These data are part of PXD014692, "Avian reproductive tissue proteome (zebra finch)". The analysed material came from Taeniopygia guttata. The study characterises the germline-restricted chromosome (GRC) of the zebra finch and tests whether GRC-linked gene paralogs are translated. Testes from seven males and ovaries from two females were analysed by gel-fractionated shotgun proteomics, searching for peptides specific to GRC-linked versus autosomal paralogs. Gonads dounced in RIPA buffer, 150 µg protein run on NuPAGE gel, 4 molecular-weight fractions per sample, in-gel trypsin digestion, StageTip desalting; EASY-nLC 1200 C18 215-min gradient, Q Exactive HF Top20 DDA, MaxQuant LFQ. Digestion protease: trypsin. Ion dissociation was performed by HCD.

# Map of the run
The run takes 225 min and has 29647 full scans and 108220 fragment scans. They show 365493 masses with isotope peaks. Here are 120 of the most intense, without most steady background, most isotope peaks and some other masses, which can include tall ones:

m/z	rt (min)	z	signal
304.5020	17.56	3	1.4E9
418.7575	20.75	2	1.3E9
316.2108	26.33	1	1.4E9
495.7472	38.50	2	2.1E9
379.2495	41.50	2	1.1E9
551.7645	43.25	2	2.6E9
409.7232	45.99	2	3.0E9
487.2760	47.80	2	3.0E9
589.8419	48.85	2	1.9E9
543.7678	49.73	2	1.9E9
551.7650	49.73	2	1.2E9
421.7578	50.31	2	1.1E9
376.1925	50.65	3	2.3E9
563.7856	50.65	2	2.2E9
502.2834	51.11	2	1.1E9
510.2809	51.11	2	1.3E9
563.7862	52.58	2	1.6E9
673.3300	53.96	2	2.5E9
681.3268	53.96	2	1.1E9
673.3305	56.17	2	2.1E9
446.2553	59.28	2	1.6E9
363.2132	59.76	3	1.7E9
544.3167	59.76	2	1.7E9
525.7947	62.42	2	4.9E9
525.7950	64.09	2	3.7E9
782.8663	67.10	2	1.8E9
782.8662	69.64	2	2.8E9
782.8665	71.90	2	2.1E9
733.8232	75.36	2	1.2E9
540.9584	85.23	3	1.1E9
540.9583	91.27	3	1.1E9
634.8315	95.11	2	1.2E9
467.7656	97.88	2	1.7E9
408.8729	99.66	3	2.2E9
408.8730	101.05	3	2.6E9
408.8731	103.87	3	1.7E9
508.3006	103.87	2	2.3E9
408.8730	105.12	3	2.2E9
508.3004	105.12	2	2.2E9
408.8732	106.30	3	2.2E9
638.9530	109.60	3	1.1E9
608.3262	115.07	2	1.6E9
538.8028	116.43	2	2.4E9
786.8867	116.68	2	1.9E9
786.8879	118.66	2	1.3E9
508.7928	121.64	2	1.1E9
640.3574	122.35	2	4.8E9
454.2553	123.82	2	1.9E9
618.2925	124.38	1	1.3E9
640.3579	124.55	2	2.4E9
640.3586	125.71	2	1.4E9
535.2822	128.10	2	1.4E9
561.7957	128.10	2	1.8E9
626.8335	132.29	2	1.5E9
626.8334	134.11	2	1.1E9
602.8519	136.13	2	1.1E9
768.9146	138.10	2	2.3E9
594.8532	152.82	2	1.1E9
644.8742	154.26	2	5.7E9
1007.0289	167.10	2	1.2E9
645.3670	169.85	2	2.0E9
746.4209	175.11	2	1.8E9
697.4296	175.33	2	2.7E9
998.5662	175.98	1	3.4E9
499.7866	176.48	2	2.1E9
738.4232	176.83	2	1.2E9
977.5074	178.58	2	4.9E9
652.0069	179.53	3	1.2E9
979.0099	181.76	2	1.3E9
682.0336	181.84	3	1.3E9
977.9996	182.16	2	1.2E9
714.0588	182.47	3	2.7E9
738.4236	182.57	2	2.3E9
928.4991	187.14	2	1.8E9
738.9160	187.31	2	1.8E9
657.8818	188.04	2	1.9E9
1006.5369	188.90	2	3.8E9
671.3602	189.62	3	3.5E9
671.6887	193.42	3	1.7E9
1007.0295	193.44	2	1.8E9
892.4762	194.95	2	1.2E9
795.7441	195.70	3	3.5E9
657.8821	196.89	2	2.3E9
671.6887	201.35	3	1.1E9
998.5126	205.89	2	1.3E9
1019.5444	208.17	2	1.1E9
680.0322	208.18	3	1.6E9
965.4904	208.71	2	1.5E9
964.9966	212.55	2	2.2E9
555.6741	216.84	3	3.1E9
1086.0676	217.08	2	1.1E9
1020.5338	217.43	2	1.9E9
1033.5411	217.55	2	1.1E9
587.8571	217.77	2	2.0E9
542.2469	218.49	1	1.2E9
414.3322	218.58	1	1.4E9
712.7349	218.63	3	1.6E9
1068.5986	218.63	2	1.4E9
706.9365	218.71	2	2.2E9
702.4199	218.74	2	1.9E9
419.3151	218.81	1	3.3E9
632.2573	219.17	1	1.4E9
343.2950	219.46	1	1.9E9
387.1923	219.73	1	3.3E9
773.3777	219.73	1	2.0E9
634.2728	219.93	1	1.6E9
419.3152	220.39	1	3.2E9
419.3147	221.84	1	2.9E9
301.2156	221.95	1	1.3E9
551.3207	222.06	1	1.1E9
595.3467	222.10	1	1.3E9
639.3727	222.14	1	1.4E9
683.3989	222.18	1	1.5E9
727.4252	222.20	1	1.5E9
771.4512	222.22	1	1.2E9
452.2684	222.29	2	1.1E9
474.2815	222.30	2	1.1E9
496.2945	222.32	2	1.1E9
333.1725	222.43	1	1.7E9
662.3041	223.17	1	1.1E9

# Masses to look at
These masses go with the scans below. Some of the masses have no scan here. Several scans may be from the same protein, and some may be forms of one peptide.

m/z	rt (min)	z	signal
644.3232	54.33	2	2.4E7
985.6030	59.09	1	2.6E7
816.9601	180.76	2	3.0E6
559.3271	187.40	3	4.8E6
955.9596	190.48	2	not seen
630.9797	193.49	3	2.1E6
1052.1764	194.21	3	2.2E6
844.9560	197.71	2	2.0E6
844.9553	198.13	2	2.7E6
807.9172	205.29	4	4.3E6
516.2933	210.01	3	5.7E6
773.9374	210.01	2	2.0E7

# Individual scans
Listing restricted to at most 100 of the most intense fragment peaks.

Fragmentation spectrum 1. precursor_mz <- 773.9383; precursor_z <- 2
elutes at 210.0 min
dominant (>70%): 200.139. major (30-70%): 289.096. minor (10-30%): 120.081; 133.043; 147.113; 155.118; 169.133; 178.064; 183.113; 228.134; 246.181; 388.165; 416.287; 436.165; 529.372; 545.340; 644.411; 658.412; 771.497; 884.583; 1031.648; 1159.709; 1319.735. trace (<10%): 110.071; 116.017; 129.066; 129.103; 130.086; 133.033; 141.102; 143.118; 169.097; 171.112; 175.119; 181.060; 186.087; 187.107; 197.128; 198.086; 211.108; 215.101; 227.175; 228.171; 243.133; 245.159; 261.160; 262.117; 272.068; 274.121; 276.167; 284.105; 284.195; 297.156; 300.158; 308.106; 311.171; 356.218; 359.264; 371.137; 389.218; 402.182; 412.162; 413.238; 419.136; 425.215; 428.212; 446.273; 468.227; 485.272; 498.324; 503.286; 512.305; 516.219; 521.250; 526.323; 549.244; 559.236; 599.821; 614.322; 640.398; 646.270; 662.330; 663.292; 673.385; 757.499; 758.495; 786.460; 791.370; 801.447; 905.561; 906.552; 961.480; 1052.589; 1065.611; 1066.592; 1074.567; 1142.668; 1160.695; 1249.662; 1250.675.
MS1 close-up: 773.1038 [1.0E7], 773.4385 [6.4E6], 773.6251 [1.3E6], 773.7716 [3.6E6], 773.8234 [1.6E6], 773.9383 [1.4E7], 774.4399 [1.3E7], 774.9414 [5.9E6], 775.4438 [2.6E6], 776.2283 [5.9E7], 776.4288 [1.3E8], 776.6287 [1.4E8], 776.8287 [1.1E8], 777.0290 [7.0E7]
Ion assignments: y1 at 147.113; y2 at 246.181; y3 at 359.264; y4 at 416.287; y5 at 529.372; y6 at 658.412; y7 at 771.497; y8 at 884.583; y9 at 1031.648; y10 at 1159.709; y11 at 1319.735; b2 at 228.134; b3 at 388.165; b4 at 516.219; b5 at 663.292; y1-H2O at 129.103; y1-NH3 at 130.086; y2-H2O at 228.171; y6-H2O at 640.398; b2-NH3 at 211.108; b3-NH3 at 371.137; b5-NH3 at 646.270; a2 at 200.139; int IG-CO at 143.118; int IG at 171.112; int LL at 227.175; int LE at 243.133; int FL at 261.160; int IC(+57.02) at 274.121; int IGI at 284.195; int C(+57.02)Q at 289.096; int LLE at 356.218; int QFL at 389.218; int IC(+57.02)Q at 402.182; int LEIG at 413.238; int C(+57.02)QF at 436.165; int FLLE at 503.286; imm F at 120.081; imm C(cam) at 133.043
Sequence: NIC(+57.02)QFLLEIGIVK, probability 99%
Source protein: Eukaryotic translation initiation factor 1B (EIF1B, A0A674HG50)

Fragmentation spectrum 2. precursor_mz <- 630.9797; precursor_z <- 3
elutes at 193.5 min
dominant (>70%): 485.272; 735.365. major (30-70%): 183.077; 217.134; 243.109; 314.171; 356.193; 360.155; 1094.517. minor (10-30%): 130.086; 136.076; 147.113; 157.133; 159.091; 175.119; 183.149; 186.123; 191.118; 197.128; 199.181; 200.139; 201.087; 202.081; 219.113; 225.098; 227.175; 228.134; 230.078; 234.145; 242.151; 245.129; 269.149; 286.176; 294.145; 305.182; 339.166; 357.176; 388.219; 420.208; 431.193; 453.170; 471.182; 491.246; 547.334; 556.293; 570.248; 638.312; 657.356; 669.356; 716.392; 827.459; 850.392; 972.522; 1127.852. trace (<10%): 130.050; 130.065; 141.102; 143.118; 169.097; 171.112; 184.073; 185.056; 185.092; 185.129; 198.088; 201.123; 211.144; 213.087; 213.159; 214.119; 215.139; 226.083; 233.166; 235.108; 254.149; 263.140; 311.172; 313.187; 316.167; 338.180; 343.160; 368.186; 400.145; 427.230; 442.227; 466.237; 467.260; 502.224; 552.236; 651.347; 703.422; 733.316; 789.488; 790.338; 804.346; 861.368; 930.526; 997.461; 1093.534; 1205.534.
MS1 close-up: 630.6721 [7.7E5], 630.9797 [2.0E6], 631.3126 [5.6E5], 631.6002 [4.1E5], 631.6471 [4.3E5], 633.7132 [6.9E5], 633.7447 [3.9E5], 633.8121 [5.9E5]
Ion assignments: y1 at 147.113; y2 at 234.145; y3 at 305.182; y4 at 420.208; y5 at 491.246; y6 at 638.312; y7 at 735.365; y7++ at 368.186; y8 at 850.392; y9 at 997.461; y10 at 1094.517; b1 at 130.050; b2 at 201.087; b3 at 314.171; b4 at 442.227; b6 at 669.356; y1-NH3 at 130.086; b2-H2O at 183.077; b6-H2O at 651.347; a3 at 286.176; int AIQ at 313.187; int PFA at 316.167; int IQN at 356.193; int PFD at 360.155; int AIQN at 427.230; int DPFA at 431.193
Sequence: (+42.01)-SAIQNLQPFDPFADASK, probability 99%
Source protein: a variant or close relative of Eukaryotic translation initiation factor 1B (EIF1B, A0A674HG50)

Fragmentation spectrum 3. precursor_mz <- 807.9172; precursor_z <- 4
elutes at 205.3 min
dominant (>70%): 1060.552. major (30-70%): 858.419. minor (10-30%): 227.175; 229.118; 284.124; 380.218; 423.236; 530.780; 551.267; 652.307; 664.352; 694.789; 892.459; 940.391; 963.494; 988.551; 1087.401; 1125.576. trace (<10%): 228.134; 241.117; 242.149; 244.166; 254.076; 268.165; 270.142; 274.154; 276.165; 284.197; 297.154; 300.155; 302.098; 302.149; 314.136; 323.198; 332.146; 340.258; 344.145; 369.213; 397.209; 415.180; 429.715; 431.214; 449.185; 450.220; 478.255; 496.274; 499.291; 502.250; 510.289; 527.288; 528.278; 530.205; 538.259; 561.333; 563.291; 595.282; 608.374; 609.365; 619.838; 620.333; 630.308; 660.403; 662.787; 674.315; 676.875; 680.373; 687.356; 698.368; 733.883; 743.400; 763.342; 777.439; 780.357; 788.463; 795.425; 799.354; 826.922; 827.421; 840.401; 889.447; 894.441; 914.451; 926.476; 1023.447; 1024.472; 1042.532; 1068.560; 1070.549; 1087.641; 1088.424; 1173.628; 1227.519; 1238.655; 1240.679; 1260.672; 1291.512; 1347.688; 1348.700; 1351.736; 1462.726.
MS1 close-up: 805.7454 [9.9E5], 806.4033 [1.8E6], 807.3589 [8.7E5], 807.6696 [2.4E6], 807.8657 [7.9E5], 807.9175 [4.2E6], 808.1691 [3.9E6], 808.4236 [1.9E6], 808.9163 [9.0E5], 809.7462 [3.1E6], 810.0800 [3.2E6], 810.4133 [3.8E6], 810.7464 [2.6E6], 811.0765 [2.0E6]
Ion assignments: y4 at 450.220; y5 at 551.267; y6 at 664.352; y7 at 777.439; y8 at 892.459; y9 at 963.494; y10 at 1060.552; y10++ at 530.780; y11 at 1173.628; y12 at 1260.672; y13 at 1347.688; y14 at 1462.726; b3 at 332.146; b4 at 431.214; b5 at 502.250; b6 at 630.308; b7 at 743.400; b8 at 858.419; b8++ at 429.715; b10 at 1068.560; b11 at 1125.576; b11++ at 563.291; b12 at 1238.655; b12++ at 619.838; b13 at 1351.736; b14++ at 733.883; b16++ at 826.922; y7-H2O++ at 380.218; y10-H2O at 1042.532; b3-H2O at 314.136; b8-H2O at 840.401; int IL at 227.175; int LD at 229.118; int QL at 242.149; int PLG at 268.165; int PAD at 284.124; int LGI at 284.197; int LDA at 300.155; int DAD at 302.098; int DLD at 344.145; int SLPA at 369.213; int LPAD at 397.209; int LDAD at 415.180; int PADII at 510.289; b16++ isotope at 827.421; y13 isotope at 1348.700
Sequence: GHHVAQLDPLGILDADLDSSLPADIITSTDK with an M+1 precursor, probability 99%
Source protein: 2-oxoglutarate dehydrogenase complex component E1 (OGDH, A0A674HR82)

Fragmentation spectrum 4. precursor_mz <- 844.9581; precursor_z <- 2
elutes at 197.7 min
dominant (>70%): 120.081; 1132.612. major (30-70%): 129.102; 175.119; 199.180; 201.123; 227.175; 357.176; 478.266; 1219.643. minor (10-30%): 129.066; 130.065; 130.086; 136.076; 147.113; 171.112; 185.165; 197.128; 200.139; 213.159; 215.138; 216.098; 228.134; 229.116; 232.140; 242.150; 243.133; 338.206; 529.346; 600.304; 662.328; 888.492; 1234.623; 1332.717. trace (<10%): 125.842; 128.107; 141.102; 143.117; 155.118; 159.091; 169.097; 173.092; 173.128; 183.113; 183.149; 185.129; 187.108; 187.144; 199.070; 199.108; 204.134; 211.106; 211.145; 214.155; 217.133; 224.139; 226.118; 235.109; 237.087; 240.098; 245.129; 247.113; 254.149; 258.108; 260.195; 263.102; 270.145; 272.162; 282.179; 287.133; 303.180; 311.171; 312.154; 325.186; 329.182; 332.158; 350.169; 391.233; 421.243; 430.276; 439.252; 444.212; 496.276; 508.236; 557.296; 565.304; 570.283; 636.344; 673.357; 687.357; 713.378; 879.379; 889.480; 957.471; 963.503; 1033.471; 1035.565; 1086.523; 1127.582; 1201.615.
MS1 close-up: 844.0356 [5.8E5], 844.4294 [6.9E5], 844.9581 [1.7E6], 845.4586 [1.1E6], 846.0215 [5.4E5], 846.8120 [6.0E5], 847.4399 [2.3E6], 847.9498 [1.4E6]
Ion assignments: y1 at 175.119; y2 at 303.180; y4 at 529.346; y7 at 888.492; y8 at 1035.565; y9 at 1132.612; y10 at 1219.643; y11 at 1332.717; b2 at 229.116; b3 at 357.176; b5 at 557.296; b2-H2O at 211.106; a2 at 201.123; a3 at 329.182; int SPF at 332.158; imm F at 120.081
Sequence: VEQLSPFPFDLLQR, probability 99%
Source protein: 2-oxoglutarate dehydrogenase complex component E1 (OGDH, A0A674HR82)

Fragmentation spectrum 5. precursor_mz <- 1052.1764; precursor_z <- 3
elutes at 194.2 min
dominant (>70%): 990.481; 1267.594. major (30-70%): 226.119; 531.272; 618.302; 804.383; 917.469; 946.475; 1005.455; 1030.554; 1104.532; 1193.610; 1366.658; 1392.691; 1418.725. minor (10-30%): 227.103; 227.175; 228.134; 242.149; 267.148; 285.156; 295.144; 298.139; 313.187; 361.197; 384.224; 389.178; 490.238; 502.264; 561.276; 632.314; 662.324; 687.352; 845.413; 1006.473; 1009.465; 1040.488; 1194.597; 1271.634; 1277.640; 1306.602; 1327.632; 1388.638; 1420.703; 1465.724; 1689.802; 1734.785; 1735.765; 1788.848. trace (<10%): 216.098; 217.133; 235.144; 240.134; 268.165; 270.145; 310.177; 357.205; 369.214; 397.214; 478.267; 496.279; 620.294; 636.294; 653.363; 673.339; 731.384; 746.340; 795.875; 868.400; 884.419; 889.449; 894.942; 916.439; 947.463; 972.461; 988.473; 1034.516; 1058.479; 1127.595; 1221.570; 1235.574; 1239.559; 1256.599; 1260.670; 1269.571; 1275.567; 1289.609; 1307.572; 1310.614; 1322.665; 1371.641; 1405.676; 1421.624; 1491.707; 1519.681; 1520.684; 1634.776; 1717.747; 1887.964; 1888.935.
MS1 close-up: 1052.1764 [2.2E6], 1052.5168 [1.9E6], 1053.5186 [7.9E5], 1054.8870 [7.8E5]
Ion assignments: y2 at 361.197; y3 at 490.238; y4 at 561.276; y5 at 632.314; y6 at 731.384; y7 at 845.413; y8 at 1005.455; y9 at 1104.532; y10 at 1267.594; y11 at 1366.658; y12 at 1465.724; b3 at 313.187; b4 at 384.224; b13 at 1392.691; b16 at 1689.802; b17++ at 894.942; b18 at 1887.964; int VAA at 242.149; int VNA at 285.156; int PEA at 298.139; int PEAVV at 496.279
Sequence: VVNAPIFHVNADDPEAVVYVC(+57.02)NVAAEWR, probability 90%
Source protein: 2-oxoglutarate dehydrogenase complex component E1 (OGDH, A0A674HR82)

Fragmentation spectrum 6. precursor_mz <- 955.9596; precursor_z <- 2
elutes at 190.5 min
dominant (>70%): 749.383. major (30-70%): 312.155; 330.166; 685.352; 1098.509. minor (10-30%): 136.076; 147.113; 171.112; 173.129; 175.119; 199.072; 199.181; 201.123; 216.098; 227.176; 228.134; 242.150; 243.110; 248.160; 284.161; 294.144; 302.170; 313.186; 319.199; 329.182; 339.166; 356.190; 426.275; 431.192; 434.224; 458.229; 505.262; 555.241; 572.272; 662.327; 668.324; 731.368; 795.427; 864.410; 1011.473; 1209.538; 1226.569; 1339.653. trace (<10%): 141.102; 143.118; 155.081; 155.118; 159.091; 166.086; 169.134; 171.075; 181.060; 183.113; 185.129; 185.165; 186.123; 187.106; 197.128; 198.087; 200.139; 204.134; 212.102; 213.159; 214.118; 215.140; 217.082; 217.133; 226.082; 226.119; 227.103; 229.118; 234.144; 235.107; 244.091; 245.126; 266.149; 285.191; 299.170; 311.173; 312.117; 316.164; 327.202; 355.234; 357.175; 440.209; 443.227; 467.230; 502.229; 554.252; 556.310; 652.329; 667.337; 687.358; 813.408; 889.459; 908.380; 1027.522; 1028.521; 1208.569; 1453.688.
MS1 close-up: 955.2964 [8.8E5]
Ion assignments: y1 at 147.113; y2 at 248.160; y3 at 319.199; y4 at 434.224; y5 at 505.262; y6 at 652.329; y7 at 749.383; y8 at 864.410; y9 at 1011.473; y10 at 1098.509; y11 at 1226.569; y12 at 1339.653; y13 at 1453.688; b2 at 217.082; b3 at 330.166; b4 at 458.229; b5 at 572.272; b6 at 685.352; b7 at 813.408; y7-H2O at 731.368; y11-NH3 at 1209.538; b2-H2O at 199.072; b3-H2O at 312.155; b4-H2O at 440.209; b5-H2O at 554.252; b5-NH3 at 555.241; b6-H2O at 667.337; b6-NH3 at 668.324; a3 at 302.170; int SI-CO at 173.129; int SI-H2O at 183.113; int QS-H2O at 198.087; int NL-CO at 200.139; int SI at 201.123; int QS at 216.098; int PF-CO at 217.133; int NL at 228.134; int SF at 235.107; int IQ at 242.150; int QN at 243.110; int PF at 245.126; int SIQ-H2O at 311.173; int PFA at 316.164; int SIQ at 329.182; int IQN at 356.190; int DPFA at 431.192; int SIQN at 443.227; int PFADA at 502.229
Sequence: (+42.01)-SSIQNLQSFDPFADATK, probability 99%
Source protein: Eukaryotic translation initiation factor 1B (EIF1B, A0A674HG50)

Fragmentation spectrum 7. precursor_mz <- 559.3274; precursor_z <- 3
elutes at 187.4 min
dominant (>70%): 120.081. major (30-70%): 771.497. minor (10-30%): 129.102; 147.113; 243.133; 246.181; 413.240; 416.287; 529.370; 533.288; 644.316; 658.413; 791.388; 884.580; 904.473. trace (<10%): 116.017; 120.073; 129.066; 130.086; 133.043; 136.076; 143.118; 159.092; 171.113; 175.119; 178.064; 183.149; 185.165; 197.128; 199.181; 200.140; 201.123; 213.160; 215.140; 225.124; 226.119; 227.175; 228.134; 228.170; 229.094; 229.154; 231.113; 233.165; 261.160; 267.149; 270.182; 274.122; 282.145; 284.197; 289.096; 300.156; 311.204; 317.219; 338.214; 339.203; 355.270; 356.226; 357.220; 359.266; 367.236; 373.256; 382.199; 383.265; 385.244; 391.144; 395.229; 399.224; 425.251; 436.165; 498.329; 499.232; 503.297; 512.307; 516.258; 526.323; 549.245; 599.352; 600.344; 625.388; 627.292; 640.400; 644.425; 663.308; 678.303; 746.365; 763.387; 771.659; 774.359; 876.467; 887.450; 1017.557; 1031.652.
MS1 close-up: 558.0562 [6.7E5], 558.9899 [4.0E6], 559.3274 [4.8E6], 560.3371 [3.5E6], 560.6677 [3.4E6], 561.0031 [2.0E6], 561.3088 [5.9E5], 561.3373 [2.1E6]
Ion assignments: y1 at 147.113; y2 at 246.181; y3 at 359.266; y4 at 416.287; y5 at 529.370; y6 at 658.413; y7 at 771.497; y8 at 884.580; y9 at 1031.652; b3 at 356.226; b4 at 516.258; b5 at 644.316; b6 at 791.388; b7 at 904.473; b8 at 1017.557; y1-H2O at 129.102; y1-NH3 at 130.086; y2-H2O at 228.170; y2-NH3 at 229.154; y6-H2O at 640.400; b2-NH3 at 226.119; b3-H2O at 338.214; b3-NH3 at 339.203; b4-NH3 at 499.232; b5-NH3 at 627.292; b6-NH3 at 774.359; b7-NH3 at 887.450; a6 at 763.387; int IG-CO at 143.118; int IG at 171.113; int IV-CO at 185.165; int LL-CO at 199.181; int NI-CO at 200.140; int IV at 213.160; int LE-CO at 215.140; int LE-H2O at 225.124; int LL at 227.175; int NI at 228.134; int FL-CO at 233.165; int LE at 243.133; int FL at 261.160; int GIV at 270.182; int IC(+57.02) at 274.122; int EIG-H2O at 282.145; int IGI at 284.197; int C(+57.02)Q at 289.096; int EIG at 300.156; int IGIV at 383.265; int LEIG at 413.240; int C(+57.02)QF at 436.165; int IC(+57.02)QF at 549.245; imm F at 120.081; imm C(cam) at 133.043
Sequence: KNIC(+57.02)QFLLEIGIVK with an M+1 precursor, probability 99%
Source protein: Eukaryotic translation initiation factor 1B (EIF1B, A0A674HG50)

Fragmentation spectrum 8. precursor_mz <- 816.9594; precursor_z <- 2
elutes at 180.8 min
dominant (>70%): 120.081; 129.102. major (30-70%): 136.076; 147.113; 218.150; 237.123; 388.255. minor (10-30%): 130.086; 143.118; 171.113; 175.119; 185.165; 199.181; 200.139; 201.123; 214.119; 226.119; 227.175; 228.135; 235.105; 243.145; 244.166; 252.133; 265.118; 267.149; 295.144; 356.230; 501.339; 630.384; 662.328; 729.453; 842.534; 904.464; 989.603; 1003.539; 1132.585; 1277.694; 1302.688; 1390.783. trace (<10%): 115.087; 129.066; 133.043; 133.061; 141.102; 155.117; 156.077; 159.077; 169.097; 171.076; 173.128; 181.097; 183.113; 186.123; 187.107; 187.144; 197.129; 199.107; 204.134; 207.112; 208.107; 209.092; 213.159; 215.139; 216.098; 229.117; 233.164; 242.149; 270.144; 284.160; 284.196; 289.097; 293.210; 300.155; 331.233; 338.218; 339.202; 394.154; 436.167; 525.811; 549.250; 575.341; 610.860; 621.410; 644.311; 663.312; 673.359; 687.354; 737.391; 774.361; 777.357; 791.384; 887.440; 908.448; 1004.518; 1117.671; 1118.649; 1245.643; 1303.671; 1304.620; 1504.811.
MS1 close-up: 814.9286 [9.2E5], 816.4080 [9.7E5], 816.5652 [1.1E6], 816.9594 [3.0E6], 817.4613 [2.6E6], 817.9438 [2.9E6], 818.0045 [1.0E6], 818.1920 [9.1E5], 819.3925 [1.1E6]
Ion assignments: y1 at 147.113; y2 at 218.150; y3 at 331.233; y4 at 388.255; y5 at 501.339; y6 at 630.384; y7 at 729.453; y8 at 842.534; y9 at 989.603; y10 at 1117.671; y11 at 1277.694; y12 at 1390.783; y13 at 1504.811; b2 at 243.145; b3 at 356.230; b5 at 644.311; b6 at 791.384; b7 at 904.464; b8 at 1003.539; b9 at 1132.585; b11 at 1302.688; y1-H2O at 129.102; y1-NH3 at 130.086; y2-H2O at 200.139; y2-NH3 at 201.123; b2-NH3 at 226.119; b3-H2O at 338.218; b3-NH3 at 339.202; b6-NH3 at 774.361; b7-NH3 at 887.440; int IG-CO at 143.118; int IG at 171.113; int LV-CO at 185.165; int LV at 213.159; int NI at 228.135; int VE at 229.117; int GLA at 242.149; int IGL at 284.196; int C(+57.02)Q at 289.097; int EIG at 300.155; int C(+57.02)QF at 436.167; int IC(+57.02)QF at 549.250; imm F at 120.081; imm C(cam) at 133.043
Sequence: KNIC(+57.02)QFLVEIGLAK, probability 99%
Source protein: a variant or close relative of Eukaryotic translation initiation factor 1B (EIF1B, A0A674HG50)

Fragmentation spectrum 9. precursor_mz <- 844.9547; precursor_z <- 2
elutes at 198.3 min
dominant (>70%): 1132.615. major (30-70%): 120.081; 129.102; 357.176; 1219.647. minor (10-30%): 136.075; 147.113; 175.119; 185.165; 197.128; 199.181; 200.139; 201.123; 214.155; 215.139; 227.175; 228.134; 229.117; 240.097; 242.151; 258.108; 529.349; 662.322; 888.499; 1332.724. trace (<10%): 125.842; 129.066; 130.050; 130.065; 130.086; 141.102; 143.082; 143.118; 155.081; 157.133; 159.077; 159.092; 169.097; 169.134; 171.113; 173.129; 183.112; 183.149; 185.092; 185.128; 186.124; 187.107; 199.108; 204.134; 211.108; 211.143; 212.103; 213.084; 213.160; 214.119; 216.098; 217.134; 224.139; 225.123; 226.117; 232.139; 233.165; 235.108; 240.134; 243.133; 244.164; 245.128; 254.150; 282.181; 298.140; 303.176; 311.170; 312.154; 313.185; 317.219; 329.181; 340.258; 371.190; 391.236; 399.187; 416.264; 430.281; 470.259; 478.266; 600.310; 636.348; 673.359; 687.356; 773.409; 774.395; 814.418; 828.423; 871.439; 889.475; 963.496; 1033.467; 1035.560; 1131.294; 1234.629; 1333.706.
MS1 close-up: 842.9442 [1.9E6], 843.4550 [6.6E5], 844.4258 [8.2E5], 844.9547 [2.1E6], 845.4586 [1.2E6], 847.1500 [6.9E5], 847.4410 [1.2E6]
Same precursor as scan 4. Recurring here: scan 4's y1, y2, y4, y7, y8, y9, y10 and y11.
Ion assignments: y1 at 175.119; y2 at 303.176; y3 at 416.264; y4 at 529.349; y7 at 888.499; y8 at 1035.560; y9 at 1132.615; y10 at 1219.647; y11 at 1332.724; b2 at 229.117; b3 at 357.176; b4 at 470.259; b2-H2O at 211.108; b6-H2O at 636.348; a2 at 201.123; a3 at 329.181; int SP at 185.092; int LL-CO at 199.181; int QL-CO at 214.155; int PF-CO at 217.134; int LL at 227.175; int EQ-H2O at 240.097; int QL at 242.151; int PF at 245.128; int EQ at 258.108; int EQL at 371.190; imm F at 120.081
Sequence: VEQLSPFPFDLLQR, probability 99%
Source protein: 2-oxoglutarate dehydrogenase complex component E1 (OGDH, A0A674HR82)

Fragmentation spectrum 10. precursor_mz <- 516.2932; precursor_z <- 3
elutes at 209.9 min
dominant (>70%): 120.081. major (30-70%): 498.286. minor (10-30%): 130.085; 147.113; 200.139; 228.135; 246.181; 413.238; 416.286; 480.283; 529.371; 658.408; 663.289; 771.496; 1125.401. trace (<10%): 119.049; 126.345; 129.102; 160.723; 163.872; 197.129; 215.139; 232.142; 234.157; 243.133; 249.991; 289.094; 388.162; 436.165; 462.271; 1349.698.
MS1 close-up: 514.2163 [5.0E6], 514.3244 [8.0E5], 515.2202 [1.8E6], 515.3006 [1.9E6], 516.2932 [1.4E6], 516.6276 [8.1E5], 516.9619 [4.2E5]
Same neutral mass as scan 1, at another charge and at about the same time. Shared peaks include scan 1's b3, b5, y1, y2, y4, y5, y6 and y7.
Ion assignments: y1 at 147.113; y2 at 246.181; y4 at 416.286; y5 at 529.371; y6 at 658.408; y7 at 771.496; b2 at 228.135; b3 at 388.162; b5 at 663.289; y1-H2O at 129.102; y1-NH3 at 130.085; a2 at 200.139; int LE-CO at 215.139; int LE at 243.133; int C(+57.02)Q at 289.094; int LEIG at 413.238; int C(+57.02)QF at 436.165; imm F at 120.081
Sequence: NIC(+57.02)QFLLEIGIVK, probability 99%
Source protein: Eukaryotic translation initiation factor 1B (EIF1B, A0A674HG50)

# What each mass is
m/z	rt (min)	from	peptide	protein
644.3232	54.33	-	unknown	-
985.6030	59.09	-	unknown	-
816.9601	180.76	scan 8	KNIC(+57.02)QFLVEIGLAK	a variant or close relative of EIF1B
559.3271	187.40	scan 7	KNIC(+57.02)QFLLEIGIVK with an M+1 precursor	EIF1B
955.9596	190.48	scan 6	(+42.01)-SSIQNLQSFDPFADATK	EIF1B
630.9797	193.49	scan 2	(+42.01)-SAIQNLQPFDPFADASK	a variant or close relative of EIF1B
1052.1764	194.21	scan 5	VVNAPIFHVNADDPEAVVYVC(+57.02)NVAAEWR	OGDH
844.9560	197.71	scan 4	VEQLSPFPFDLLQR	OGDH
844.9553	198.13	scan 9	VEQLSPFPFDLLQR	OGDH
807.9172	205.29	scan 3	GHHVAQLDPLGILDADLDSSLPADIITSTDK with an M+1 precursor	OGDH
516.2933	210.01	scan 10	NIC(+57.02)QFLLEIGIVK	EIF1B
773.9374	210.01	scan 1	NIC(+57.02)QFLLEIGIVK	EIF1B

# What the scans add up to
- Scans 1, 2, 6, 7, 8 and 10: 5 peptides of Eukaryotic translation initiation factor 1B (EIF1B, A0A674HG50) or of its close relatives.
- Scans 3, 4, 5 and 9: 3 peptides of 2-oxoglutarate dehydrogenase complex component E1 (OGDH, A0A674HR82). These scans cover residues 140-170, 466-493 and 952-965 of its 1045 residues.